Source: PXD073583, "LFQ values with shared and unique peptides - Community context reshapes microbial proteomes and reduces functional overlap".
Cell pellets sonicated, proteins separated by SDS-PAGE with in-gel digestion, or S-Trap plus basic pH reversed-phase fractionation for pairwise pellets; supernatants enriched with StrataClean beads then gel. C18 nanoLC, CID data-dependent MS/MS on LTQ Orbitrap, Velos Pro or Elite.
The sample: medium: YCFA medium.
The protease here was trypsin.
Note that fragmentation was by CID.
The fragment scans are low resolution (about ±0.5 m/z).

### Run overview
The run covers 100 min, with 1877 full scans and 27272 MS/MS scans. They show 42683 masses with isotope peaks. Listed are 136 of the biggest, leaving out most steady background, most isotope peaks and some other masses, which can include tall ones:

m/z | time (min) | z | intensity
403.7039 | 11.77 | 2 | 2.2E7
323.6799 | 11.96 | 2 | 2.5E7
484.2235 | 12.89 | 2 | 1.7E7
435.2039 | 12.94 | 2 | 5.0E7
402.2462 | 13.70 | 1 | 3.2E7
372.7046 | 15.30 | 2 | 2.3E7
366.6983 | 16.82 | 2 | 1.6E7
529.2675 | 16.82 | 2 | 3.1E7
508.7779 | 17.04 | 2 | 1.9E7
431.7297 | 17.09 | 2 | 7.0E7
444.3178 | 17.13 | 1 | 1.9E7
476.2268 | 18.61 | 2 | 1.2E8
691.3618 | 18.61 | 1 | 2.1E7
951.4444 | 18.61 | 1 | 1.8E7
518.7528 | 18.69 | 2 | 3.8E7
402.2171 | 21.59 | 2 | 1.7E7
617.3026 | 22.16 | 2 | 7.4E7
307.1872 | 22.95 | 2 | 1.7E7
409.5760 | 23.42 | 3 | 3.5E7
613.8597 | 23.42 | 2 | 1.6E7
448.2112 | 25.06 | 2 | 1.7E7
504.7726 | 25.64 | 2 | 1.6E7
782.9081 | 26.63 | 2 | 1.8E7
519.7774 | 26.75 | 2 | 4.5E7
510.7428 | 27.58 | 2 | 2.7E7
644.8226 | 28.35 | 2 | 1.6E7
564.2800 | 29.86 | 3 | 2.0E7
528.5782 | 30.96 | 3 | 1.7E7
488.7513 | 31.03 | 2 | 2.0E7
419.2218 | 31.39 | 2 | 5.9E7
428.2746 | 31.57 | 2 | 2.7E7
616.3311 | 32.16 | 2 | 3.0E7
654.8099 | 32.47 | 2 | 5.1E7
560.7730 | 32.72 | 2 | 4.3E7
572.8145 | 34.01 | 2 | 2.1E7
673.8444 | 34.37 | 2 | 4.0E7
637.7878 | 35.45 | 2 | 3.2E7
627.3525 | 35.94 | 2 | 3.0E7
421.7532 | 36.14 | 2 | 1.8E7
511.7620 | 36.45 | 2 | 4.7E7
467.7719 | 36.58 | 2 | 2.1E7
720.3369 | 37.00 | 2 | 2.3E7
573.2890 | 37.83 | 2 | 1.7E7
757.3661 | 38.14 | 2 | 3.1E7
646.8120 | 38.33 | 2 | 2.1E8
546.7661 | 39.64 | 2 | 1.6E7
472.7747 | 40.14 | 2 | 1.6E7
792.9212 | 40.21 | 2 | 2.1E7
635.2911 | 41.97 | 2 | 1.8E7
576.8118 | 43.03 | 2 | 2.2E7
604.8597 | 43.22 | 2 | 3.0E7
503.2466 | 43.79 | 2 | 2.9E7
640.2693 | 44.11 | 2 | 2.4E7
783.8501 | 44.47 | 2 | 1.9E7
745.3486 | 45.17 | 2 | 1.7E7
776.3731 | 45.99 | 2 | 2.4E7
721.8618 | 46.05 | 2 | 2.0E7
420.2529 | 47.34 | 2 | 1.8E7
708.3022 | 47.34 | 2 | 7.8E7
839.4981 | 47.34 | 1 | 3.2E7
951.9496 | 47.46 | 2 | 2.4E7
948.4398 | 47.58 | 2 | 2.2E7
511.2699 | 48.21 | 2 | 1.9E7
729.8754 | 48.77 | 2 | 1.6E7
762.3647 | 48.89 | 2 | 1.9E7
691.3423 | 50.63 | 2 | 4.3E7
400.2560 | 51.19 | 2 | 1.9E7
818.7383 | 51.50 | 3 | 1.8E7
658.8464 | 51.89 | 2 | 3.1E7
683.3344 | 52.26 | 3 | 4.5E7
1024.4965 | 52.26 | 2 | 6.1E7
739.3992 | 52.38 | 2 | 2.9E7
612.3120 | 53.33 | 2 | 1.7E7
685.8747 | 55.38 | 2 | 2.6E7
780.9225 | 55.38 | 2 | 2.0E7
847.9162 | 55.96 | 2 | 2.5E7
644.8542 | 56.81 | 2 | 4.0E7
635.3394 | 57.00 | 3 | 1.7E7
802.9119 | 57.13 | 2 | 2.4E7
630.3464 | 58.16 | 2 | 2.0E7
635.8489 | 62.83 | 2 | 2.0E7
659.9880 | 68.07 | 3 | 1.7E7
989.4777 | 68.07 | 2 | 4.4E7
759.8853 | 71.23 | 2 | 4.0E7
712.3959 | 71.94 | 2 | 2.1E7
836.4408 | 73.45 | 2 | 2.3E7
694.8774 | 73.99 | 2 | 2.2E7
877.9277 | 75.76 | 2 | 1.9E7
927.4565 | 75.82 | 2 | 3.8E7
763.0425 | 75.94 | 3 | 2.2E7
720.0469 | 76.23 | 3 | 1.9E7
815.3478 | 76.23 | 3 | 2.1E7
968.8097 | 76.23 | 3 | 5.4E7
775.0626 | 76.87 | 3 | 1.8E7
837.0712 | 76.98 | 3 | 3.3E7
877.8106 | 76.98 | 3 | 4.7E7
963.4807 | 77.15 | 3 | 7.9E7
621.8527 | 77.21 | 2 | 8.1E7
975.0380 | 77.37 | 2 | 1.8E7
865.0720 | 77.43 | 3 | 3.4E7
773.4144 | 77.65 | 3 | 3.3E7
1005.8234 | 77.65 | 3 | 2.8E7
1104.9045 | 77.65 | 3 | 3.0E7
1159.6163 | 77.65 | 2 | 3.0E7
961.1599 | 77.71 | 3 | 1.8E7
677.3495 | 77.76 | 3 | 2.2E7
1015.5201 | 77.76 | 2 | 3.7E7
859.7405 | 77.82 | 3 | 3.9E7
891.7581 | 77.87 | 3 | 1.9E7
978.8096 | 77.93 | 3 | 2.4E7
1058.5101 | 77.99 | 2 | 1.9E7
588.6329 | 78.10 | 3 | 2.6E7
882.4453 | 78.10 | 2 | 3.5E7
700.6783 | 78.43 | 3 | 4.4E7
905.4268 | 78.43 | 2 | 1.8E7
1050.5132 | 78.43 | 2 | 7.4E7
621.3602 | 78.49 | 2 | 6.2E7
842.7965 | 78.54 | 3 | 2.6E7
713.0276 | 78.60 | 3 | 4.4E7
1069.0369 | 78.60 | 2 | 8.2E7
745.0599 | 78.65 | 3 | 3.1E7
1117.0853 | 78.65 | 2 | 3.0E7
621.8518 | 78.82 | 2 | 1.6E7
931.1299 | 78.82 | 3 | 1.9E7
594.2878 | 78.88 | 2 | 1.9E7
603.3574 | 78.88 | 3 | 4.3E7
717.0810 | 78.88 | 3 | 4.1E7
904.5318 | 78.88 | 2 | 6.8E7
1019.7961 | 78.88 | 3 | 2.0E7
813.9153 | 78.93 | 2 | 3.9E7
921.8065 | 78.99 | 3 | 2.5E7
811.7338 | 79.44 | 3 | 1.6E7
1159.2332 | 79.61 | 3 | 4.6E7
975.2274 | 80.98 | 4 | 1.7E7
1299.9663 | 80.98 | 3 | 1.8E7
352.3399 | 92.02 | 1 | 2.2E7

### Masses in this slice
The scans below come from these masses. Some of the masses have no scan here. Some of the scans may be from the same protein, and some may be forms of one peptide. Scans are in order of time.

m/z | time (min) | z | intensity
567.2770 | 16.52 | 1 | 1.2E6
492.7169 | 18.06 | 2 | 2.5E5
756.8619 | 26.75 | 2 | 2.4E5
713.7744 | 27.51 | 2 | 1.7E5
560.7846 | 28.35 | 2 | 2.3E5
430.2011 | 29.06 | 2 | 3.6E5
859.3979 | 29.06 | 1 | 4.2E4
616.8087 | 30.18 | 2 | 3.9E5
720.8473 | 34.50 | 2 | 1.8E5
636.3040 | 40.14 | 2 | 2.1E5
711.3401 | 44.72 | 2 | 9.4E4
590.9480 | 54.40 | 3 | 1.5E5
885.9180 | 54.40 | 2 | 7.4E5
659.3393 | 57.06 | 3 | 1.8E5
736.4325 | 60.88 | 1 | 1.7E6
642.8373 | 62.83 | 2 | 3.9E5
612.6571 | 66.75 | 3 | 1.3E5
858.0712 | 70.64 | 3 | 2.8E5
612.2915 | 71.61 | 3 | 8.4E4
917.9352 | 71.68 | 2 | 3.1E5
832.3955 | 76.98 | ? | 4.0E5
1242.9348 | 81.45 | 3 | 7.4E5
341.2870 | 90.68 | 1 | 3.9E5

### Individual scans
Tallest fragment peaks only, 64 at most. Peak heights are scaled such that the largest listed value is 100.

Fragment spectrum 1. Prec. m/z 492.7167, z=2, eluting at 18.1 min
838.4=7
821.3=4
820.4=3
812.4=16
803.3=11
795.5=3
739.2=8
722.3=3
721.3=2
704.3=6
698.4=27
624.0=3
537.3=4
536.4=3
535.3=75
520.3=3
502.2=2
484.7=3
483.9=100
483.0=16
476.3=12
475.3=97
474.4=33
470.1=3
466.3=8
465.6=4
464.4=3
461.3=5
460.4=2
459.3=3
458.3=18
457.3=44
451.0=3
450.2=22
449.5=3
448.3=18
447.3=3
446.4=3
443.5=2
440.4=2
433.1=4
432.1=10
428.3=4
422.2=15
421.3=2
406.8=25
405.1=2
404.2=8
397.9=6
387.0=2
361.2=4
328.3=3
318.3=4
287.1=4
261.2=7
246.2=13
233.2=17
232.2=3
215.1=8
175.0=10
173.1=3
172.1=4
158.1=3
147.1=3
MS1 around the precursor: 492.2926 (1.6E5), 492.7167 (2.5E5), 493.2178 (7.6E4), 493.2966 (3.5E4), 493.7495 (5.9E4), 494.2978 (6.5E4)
Top candidate: GDNYSSDVK [near certain]
Source protein: Putative peptidoglycan binding domain-containing protein (SAMN02745229_00918, A0A1M5W6M1, Butyrivibrio fibrisolvens)
Annotation: 147.1: y1, 246.2: y2, 361.2: y3, 448.3: y4, 535.3: y5, 698.4: y6, 812.4: y7, 406.8: y7^2, 173.1: b2, 287.1: b3, 450.2: b4, 537.3: b5, 739.2: b7, 838.4: b8, 432.1: b4-18, 520.3: b5-17, 721.3: b7-18, 722.3: b7-17, 820.4: b8-18, 821.3: b8-17, 422.2: a4, 483.9: prec-18^2, 451.0: b4+i, 536.4: y5+i

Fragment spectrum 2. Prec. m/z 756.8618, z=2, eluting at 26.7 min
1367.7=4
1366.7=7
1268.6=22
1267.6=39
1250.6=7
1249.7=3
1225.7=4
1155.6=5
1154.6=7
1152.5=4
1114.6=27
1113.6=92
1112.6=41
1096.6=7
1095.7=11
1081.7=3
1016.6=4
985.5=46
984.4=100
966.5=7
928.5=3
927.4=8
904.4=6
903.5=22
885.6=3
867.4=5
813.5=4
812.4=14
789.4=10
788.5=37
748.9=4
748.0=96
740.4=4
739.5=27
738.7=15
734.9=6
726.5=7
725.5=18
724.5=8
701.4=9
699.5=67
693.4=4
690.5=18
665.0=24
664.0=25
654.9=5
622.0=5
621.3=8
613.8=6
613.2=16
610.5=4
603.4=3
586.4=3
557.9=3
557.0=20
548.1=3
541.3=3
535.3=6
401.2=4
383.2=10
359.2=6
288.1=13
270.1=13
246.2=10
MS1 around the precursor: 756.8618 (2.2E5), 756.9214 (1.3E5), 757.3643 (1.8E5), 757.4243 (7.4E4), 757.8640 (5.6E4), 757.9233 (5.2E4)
Compared with scan 1, this peptide measures about 528.29 Da heavier. Shared peaks include that scan's y2, y5 and y7. Shifted by that mass: scan 1's b2 to 701.4 (b7 here), b7 to 1267.6 (b12 here), b8 to 1366.7 (b13 here).
Top candidate: DATLKGDNYSSDVK [near certain]
Source protein: Putative peptidoglycan binding domain-containing protein (SAMN02745229_00918, A0A1M5W6M1, Butyrivibrio fibrisolvens)
Annotation: 246.2: y2, 535.3: y5, 812.4: y7, 927.4: y8, 984.4: y9, 1112.6: y10, 557.0: y10^2, 1225.7: y11, 664.0: y12^2, 699.5: y13^2, 288.1: b3, 401.2: b4, 586.4: b6, 701.4: b7, 1152.5: b11, 1267.6: b12, 1366.7: b13, 966.5: y9-18, 690.5: y13-18^2, 270.1: b3-18, 383.2: b4-18, 1249.7: b12-18, 1250.6: b12-17, 748.0: prec-18^2, 813.5: y7+i, 928.5: y8+i, 985.5: y9+i, 1268.6: b12+i, 1367.7: b13+i

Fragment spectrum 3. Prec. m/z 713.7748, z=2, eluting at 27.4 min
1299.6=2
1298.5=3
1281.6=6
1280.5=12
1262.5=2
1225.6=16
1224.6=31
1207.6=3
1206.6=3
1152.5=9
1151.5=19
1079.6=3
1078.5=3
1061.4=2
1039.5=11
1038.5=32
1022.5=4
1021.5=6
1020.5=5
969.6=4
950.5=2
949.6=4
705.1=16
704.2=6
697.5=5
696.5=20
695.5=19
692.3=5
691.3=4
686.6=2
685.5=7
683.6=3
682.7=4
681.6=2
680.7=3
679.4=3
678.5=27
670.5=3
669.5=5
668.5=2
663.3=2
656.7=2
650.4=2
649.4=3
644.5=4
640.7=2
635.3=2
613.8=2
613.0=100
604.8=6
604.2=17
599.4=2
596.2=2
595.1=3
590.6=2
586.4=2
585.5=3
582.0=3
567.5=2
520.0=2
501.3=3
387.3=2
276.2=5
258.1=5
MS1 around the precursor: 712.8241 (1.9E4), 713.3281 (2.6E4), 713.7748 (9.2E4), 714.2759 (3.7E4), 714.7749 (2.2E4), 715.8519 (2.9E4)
Top candidate: unknown

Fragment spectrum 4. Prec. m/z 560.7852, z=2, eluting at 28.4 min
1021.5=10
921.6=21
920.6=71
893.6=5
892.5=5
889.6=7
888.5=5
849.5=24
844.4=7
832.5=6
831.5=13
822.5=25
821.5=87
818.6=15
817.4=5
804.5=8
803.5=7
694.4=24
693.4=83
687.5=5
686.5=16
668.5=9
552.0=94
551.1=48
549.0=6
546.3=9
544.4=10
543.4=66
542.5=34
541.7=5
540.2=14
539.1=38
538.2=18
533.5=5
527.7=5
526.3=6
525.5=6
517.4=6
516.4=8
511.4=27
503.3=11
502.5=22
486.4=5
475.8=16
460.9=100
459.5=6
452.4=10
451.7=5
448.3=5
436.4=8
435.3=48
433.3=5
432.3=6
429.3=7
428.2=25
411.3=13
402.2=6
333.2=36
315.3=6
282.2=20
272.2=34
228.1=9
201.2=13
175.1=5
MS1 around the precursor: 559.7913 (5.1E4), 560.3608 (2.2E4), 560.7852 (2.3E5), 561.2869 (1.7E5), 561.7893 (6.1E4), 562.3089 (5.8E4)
Top candidate: VTVQEEYPR [near certain]
Source protein: UvrABC system protein C (uvrC, A0A1M6BSM9, Butyrivibrio fibrisolvens)
Annotation: 175.1: y1, 435.3: y3, 693.4: y5, 821.5: y6, 920.6: y7, 460.9: y7^2, 1021.5: y8, 511.4: y8^2, 201.2: b2, 428.2: b4, 686.5: b6, 849.5: b7, 546.3: y4-18, 803.5: y6-18, 804.5: y6-17, 502.5: y8-18^2, 282.2: b3-18, 668.5: b6-18, 831.5: b7-18, 272.2: y2 or a3, 411.3: b4-17 or y6^2, 552.0: prec-18^2, 429.3: b4+i, 436.4: y3+i, 687.5: b6+i, 694.4: y5+i, 822.5: y6+i, 921.6: y7+i

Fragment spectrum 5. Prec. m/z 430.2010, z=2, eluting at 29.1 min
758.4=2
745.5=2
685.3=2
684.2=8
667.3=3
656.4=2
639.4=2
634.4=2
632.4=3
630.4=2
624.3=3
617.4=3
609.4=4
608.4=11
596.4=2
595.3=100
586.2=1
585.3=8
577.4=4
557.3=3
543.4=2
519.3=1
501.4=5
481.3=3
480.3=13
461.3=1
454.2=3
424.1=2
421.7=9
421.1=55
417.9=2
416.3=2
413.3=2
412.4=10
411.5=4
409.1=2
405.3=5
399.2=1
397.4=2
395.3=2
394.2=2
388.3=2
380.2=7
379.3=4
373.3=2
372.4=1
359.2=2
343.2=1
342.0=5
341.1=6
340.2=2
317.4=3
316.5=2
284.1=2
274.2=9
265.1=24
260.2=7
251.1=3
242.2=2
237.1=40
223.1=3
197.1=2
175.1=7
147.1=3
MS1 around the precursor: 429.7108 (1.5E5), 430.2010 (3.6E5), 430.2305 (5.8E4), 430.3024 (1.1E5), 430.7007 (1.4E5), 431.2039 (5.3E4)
Top candidate: TYDTFGR [near certain]
Source protein: Putative peptidoglycan binding domain-containing protein (SAMN02745229_00918, A0A1M5W6M1, Butyrivibrio fibrisolvens)
Annotation: 175.1: y1, 379.3: y3, 480.3: y4, 595.3: y5, 758.4: y6, 265.1: b2, 380.2: b3, 481.3: b4, 577.4: y5-18, 667.3: b6-18, 237.1: a2, 421.1: prec-18^2, 596.4: y5+i

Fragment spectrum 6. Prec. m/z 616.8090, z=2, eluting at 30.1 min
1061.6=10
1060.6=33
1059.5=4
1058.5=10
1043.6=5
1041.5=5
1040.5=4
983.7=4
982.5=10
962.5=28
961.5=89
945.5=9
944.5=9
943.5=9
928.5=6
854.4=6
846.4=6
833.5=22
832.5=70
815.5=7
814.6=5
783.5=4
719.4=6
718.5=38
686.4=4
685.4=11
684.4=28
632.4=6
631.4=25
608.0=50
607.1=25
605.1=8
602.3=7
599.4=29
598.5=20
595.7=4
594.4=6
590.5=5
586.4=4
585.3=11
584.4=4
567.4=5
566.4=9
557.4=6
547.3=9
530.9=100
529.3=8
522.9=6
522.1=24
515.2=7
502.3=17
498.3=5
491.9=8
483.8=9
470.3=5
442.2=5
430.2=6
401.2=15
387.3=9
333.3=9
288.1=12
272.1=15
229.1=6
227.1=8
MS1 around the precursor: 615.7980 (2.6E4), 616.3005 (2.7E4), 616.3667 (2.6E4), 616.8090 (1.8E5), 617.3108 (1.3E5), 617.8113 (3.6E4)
Top candidate: TAVENSEDVIR [near certain]
Source protein: Uncharacterized membrane-anchored protein YitT, contains DUF161 and DUF2179 domains (SAMN02745229_02421, A0A1M5ZM70, Butyrivibrio fibrisolvens)
Annotation: 288.1: y2, 387.3: y3, 502.3: y4, 631.4: y5, 718.5: y6, 832.5: y7, 961.5: y8, 1060.6: y9, 530.9: y9^2, 566.4: y10^2, 272.1: b3, 401.2: b4, 515.2: b5, 602.3: b6, 846.4: b8, 945.5: b9, 1058.5: b10, 814.6: y7-18, 815.5: y7-17, 943.5: y8-18, 498.3: b5-17, 584.4: b6-18, 585.3: b6-17, 928.5: b9-17, 1040.5: b10-18, 1041.5: b10-17, 608.0: prec-18^2, 586.4: b6-17+i, 632.4: y5+i, 719.4: y6+i, 833.5: y7+i, 962.5: y8+i, 1059.5: b10+i, 1061.6: y9+i

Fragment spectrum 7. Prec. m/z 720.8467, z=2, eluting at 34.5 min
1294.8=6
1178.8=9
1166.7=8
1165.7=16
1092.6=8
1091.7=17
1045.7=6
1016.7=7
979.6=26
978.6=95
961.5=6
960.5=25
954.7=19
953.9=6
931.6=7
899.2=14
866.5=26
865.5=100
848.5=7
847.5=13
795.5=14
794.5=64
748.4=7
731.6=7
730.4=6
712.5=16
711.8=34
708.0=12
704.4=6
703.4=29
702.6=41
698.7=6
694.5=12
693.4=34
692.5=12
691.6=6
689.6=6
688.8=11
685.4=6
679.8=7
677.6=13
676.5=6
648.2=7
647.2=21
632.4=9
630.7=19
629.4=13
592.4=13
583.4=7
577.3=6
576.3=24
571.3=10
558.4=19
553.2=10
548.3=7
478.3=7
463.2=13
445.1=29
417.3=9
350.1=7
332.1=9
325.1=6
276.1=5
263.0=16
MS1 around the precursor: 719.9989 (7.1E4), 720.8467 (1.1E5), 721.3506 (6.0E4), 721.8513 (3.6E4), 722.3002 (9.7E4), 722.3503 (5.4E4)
Top candidate: M(ox)DSILATTNTETK [near certain]
Source protein: TraX protein (SAMN02745229_00449, A0A1M5SZR5, Butyrivibrio fibrisolvens)
Annotation: 478.3: y4, 592.4: y5, 693.4: y6, 794.5: y7, 865.5: y8, 978.6: y9, 1091.7: y10, 1178.8: y11, 263.0: b2, 350.1: b3, 463.2: b4, 576.3: b5, 748.4: b7, 1294.8: b12, 676.5: y6-17, 847.5: y8-18, 960.5: y9-18, 332.1: b3-18, 558.4: b5-18, 629.4: b6-18, 730.4: b7-18, 548.3: a5, 647.2: b6 or y12^2, 711.8: prec-18^2, 577.3: b5+i, 694.5: y6+i, 795.5: y7+i, 866.5: y8+i, 979.6: y9+i, 1092.6: y10+i

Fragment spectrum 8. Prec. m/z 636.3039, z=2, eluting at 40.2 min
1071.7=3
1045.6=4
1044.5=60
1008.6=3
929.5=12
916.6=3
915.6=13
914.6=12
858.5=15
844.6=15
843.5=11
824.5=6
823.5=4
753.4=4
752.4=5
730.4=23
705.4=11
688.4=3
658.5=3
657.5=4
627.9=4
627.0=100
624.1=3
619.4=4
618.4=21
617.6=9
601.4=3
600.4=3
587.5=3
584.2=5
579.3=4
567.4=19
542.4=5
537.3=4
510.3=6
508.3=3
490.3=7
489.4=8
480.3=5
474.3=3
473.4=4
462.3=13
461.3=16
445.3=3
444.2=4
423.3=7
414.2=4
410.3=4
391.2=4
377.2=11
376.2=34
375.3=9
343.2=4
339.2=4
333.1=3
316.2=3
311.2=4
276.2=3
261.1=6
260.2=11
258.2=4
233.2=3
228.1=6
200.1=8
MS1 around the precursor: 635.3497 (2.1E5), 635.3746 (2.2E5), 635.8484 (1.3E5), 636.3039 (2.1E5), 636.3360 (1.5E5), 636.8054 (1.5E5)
Top candidate: NIDAQYGSFTR [near certain]
Source protein: UvrABC system protein C (uvrC, A0A1M6BSM9, Butyrivibrio fibrisolvens)
Annotation: 276.2: y2, 423.3: y3, 510.3: y4, 567.4: y5, 730.4: y6, 858.5: y7, 929.5: y8, 1044.5: y9, 579.3: y10^2, 228.1: b2, 343.2: b3, 414.2: b4, 542.4: b5, 705.4: b6, 258.2: y2-18, 688.4: b6-17, 200.1: a2, 627.0: prec-18^2, 1045.6: y9+i

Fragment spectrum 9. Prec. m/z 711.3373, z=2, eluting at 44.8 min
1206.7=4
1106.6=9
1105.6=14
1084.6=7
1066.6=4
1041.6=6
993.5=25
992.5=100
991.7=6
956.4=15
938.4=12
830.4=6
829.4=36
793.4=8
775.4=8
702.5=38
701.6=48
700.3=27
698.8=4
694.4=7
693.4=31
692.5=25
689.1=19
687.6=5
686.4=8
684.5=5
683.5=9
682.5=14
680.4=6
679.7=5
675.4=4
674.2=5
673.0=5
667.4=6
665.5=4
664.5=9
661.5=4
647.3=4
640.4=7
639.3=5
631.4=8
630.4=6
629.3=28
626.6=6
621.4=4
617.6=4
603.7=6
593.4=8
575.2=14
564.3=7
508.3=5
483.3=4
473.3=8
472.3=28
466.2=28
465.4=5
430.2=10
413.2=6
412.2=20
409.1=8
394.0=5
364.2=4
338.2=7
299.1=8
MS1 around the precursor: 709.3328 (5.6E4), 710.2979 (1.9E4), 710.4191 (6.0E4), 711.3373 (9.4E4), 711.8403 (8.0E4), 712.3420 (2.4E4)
Top candidate: SGATIYEAYGAYR [near certain]
Source protein: Uncharacterized membrane-anchored protein YitT, contains DUF161 and DUF2179 domains (SAMN02745229_02421, A0A1M5ZM70, Butyrivibrio fibrisolvens)
Annotation: 338.2: y2, 409.1: y3, 466.2: y4, 629.3: y5, 700.3: y6, 829.4: y7, 992.5: y8, 1105.6: y9, 1206.7: y10, 639.3: y11^2, 430.2: b5, 793.4: b8, 956.4: b9, 1084.6: b11, 299.1: b4-18, 412.2: b5-18, 575.2: b6-18, 775.4: b8-18, 938.4: b9-18, 1066.6: b11-18, 630.4: y5+i, 830.4: y7+i, 993.5: y8+i, 1106.6: y9+i

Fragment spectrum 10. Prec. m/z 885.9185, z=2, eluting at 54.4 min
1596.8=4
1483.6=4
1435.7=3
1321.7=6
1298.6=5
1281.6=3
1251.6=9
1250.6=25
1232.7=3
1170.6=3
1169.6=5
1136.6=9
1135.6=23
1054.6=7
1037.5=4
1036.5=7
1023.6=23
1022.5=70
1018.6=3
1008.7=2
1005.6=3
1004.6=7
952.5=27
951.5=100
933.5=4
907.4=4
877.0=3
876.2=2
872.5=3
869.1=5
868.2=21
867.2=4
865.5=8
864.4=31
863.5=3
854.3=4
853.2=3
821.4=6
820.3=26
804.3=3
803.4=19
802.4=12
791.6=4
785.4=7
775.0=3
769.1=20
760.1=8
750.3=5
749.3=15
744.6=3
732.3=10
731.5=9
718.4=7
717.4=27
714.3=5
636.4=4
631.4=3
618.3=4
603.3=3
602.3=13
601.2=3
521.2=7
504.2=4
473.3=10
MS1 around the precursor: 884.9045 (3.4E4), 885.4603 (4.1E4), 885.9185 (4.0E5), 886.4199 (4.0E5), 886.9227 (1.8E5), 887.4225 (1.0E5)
Top candidate: AYTNADLASFDEGQLR [near certain]
Source protein: Putative peptidoglycan binding domain-containing protein (SAMN02745229_00918, A0A1M5W6M1, Butyrivibrio fibrisolvens)
Annotation: 473.3: y4, 602.3: y5, 717.4: y6, 864.4: y7, 951.5: y8, 1022.5: y9, 1135.6: y10, 1250.6: y11, 1321.7: y12, 1435.7: y13, 769.1: y14^2, 521.2: b5, 636.4: b6, 749.3: b7, 820.3: b8, 907.4: b9, 1054.6: b10, 1169.6: b11, 1298.6: b12, 1483.6: b14, 1596.8: b15, 933.5: y8-18, 1004.6: y9-18, 760.1: y14-18^2, 504.2: b5-17, 618.3: b6-18, 731.5: b7-18, 732.3: b7-17, 802.4: b8-18, 803.4: b8-17, 1036.5: b10-18, 1281.6: b12-17, 877.0: prec-18^2, 603.3: y5+i, 750.3: b7+i, 804.3: b8-17+i, 821.4: b8+i, 865.5: y7+i, 952.5: y8+i, 1023.6: y9+i, 1136.6: y10+i, 1170.6: b11+i, 1251.6: y11+i

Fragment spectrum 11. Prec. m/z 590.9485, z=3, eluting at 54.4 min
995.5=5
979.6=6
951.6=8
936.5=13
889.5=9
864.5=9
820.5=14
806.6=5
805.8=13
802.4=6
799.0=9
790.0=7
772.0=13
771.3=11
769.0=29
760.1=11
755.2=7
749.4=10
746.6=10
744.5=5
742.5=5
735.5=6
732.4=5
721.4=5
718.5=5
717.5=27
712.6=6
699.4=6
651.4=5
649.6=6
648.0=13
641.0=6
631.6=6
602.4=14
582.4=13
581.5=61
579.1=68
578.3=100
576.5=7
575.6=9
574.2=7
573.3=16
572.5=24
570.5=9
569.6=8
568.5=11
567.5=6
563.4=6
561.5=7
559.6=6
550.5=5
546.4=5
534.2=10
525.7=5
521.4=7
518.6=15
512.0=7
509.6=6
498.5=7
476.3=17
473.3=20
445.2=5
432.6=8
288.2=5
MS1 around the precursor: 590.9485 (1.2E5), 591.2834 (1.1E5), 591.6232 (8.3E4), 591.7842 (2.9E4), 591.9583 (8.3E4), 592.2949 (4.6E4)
Same neutral mass as scan 10, in a different charge state and at about the same time. The peaks in common include that scan's b7, b8, y4, y5, y6, y7, y8 and y14^2.
Top candidate: AYTNADLASFDEGQLR [near certain]
Source protein: Putative peptidoglycan binding domain-containing protein (SAMN02745229_00918, A0A1M5W6M1, Butyrivibrio fibrisolvens)
Annotation: 473.3: y4, 602.4: y5, 717.5: y6, 864.5: y7, 951.6: y8, 476.3: y8^2, 512.0: y9^2, 568.5: y10^2, 769.0: y14^2, 521.4: b5, 749.4: b7, 820.5: b8, 742.5: b14^2, 799.0: b15^2, 699.4: y6-18, 760.1: y14-18^2, 732.4: b7-17, 802.4: b8-18, 889.5: b9-18

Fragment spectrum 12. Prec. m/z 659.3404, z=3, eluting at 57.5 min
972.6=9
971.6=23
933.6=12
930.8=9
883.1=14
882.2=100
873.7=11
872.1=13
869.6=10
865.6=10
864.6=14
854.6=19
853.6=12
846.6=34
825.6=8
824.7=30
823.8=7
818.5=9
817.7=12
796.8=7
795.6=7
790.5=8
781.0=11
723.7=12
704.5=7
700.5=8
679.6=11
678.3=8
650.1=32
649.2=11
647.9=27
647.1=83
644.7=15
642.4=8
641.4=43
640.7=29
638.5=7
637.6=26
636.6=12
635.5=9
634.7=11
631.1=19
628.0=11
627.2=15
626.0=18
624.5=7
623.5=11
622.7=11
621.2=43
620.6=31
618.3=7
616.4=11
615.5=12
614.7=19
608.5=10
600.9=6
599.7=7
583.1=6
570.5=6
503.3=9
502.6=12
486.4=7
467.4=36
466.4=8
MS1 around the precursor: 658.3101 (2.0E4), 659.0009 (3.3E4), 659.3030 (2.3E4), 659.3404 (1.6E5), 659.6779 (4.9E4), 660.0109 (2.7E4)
Top candidate: unknown

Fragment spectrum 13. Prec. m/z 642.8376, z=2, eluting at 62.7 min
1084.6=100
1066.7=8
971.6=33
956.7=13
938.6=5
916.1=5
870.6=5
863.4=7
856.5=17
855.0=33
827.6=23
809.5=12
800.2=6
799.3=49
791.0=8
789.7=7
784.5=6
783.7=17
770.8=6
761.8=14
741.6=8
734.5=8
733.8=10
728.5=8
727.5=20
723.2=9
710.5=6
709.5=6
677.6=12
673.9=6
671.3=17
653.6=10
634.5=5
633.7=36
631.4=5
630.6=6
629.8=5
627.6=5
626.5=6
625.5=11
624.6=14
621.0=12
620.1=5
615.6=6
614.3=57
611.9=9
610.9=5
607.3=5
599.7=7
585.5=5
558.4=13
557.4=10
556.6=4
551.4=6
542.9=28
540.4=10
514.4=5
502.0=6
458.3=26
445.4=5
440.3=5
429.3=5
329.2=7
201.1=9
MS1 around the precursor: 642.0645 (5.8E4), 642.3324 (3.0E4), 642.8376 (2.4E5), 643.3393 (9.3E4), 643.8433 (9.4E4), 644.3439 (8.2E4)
Top candidate: AELDELEPQLK [near certain]
Source protein: RAMP_I_III (EHLA_2414, A0A285PTL3, Anaerobutyricum hallii)
Annotation: 614.3: y5, 727.5: y6, 856.5: y7, 971.6: y8, 1084.6: y9, 542.9: y9^2, 201.1: b2, 429.3: b4, 558.4: b5, 671.3: b6, 709.5: y6-18, 1066.7: y9-18, 540.4: b5-18, 633.7: prec-18^2, 728.5: y6+i

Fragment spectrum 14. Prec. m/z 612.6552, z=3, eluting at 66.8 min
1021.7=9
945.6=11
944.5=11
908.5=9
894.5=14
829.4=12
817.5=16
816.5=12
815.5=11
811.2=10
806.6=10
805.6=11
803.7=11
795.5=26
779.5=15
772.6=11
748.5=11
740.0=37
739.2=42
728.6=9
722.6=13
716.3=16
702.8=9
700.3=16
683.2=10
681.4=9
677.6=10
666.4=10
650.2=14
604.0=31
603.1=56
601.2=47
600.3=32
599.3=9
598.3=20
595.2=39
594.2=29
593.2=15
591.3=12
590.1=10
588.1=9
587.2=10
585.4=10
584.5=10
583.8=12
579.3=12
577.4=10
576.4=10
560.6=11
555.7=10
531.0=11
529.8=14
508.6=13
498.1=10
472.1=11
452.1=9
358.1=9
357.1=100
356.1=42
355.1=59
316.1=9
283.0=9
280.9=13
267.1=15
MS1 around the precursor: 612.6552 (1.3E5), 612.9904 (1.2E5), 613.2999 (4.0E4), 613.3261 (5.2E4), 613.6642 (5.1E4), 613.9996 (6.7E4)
Top candidate: no peptide assigned

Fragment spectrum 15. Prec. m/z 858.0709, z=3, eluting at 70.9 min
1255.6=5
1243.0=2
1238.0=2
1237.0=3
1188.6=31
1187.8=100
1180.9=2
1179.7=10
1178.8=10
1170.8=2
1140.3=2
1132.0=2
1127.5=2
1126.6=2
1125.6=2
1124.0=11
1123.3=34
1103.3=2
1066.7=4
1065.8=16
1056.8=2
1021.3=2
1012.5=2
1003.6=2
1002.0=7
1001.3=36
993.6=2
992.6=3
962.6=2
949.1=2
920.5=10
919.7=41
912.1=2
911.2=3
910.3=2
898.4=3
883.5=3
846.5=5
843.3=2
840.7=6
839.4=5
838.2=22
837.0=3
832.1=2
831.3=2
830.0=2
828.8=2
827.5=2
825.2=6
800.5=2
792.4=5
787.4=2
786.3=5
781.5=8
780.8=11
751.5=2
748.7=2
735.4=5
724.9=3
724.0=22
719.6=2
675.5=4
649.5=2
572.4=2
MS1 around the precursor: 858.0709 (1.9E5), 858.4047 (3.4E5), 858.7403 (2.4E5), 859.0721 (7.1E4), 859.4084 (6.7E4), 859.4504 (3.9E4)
Top candidate: no peptide assigned

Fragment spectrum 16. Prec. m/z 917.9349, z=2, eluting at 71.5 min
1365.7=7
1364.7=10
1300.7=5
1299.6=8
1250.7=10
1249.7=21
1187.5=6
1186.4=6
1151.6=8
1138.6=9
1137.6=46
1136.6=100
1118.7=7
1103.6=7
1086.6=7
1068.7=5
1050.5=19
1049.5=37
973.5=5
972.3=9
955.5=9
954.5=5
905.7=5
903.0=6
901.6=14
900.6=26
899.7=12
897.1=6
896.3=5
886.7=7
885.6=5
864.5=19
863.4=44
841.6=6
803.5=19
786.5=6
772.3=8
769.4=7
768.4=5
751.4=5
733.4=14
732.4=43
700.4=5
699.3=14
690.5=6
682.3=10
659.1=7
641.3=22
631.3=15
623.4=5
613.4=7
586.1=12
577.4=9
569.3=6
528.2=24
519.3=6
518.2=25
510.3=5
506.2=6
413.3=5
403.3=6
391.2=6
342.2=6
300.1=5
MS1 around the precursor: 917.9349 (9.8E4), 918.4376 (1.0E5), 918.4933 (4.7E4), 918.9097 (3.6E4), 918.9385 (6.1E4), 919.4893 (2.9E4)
Top candidate: LNDQDISWMTIDEVR [near certain]
Source protein: Putative peptidoglycan binding domain-containing protein (SAMN02745229_00918, A0A1M5W6M1, Butyrivibrio fibrisolvens)
Annotation: 403.3: y3, 518.2: y4, 631.3: y5, 732.4: y6, 863.4: y7, 1049.5: y8, 1136.6: y9, 1249.7: y10, 1364.7: y11, 586.1: b5, 699.3: b6, 786.5: b7, 972.3: b8, 1103.6: b9, 613.4: y5-18, 1118.7: y9-18, 569.3: b5-17, 682.3: b6-17, 768.4: b7-18, 769.4: b7-17, 954.5: b8-18, 955.5: b8-17, 1086.6: b9-17, 1299.6: b11-18, 519.3: y4+i, 700.4: b6+i, 733.4: y6+i, 864.5: y7+i, 973.5: b8+i, 1050.5: y8+i, 1137.6: y9+i, 1250.7: y10+i, 1365.7: y11+i

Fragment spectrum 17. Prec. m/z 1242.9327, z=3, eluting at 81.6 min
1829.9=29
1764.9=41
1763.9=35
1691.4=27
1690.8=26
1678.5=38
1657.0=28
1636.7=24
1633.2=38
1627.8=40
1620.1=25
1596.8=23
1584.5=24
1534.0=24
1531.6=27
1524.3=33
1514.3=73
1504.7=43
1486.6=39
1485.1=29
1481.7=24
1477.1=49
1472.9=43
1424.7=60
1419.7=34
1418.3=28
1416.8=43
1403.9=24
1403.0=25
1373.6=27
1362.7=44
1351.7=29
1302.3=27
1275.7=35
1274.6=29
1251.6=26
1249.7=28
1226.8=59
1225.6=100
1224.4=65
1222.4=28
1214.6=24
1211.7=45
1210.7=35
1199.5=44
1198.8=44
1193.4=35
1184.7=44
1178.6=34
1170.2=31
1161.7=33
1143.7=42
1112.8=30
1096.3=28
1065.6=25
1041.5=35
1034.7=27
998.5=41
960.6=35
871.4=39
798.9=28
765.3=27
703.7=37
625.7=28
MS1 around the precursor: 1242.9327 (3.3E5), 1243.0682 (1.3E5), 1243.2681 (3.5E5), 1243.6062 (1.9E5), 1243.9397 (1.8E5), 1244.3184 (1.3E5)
Top candidate: unassigned

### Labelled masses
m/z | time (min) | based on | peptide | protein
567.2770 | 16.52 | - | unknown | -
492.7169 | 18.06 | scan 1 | GDNYSSDVK | Putative peptidoglycan binding domain-containing protein (A0A1M5W6M1)
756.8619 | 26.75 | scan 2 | DATLKGDNYSSDVK | Putative peptidoglycan binding domain-containing protein (A0A1M5W6M1)
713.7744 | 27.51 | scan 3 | unknown | -
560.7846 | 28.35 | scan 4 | VTVQEEYPR | uvrC
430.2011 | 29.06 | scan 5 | TYDTFGR | Putative peptidoglycan binding domain-containing protein (A0A1M5W6M1)
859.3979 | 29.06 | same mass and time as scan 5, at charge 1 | TYDTFGR | Putative peptidoglycan binding domain-containing protein (A0A1M5W6M1)
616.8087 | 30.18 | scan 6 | TAVENSEDVIR | Uncharacterized membrane-anchored protein YitT, contains DUF161 and DUF2179 domains (A0A1M5ZM70)
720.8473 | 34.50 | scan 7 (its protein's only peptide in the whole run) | M(ox)DSILATTNTETK | TraX protein (A0A1M5SZR5) (rests on one peptide)
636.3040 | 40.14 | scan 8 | NIDAQYGSFTR | uvrC
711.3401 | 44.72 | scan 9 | SGATIYEAYGAYR | Uncharacterized membrane-anchored protein YitT, contains DUF161 and DUF2179 domains (A0A1M5ZM70)
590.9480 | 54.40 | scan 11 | AYTNADLASFDEGQLR | Putative peptidoglycan binding domain-containing protein (A0A1M5W6M1)
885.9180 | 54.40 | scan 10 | AYTNADLASFDEGQLR | Putative peptidoglycan binding domain-containing protein (A0A1M5W6M1)
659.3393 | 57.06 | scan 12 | unknown | -
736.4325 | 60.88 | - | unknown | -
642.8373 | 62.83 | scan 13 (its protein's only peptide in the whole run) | AELDELEPQLK | RAMP_I_III (A0A285PTL3) (rests on one peptide)
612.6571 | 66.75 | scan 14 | unknown | -
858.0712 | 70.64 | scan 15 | unknown | -
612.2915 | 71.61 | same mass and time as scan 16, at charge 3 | LNDQDISWMTIDEVR | Putative peptidoglycan binding domain-containing protein (A0A1M5W6M1)
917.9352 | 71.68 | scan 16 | LNDQDISWMTIDEVR | Putative peptidoglycan binding domain-containing protein (A0A1M5W6M1)
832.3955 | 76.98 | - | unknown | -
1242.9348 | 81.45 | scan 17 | unknown | -
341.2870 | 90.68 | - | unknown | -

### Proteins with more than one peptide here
- Scans 1, 2, 5, 10, 11 and 16: 5 peptides of Putative peptidoglycan binding domain-containing protein (SAMN02745229_00918, A0A1M5W6M1, Butyrivibrio fibrisolvens). These scans cover residues 36-50, 110-125, 266-272 and 384-397 of its 522 residues.
- Scans 4 and 8: 2 peptides of UvrABC system protein C (uvrC, A0A1M6BSM9, Butyrivibrio fibrisolvens). These scans cover residues 109-117 and 470-480 of its 634 residues.
- Scans 6 and 9: 2 peptides of Uncharacterized membrane-anchored protein YitT, contains DUF161 and DUF2179 domains (SAMN02745229_02421, A0A1M5ZM70, Butyrivibrio fibrisolvens). These scans cover residues 10-20 and 242-254 of its 306 residues.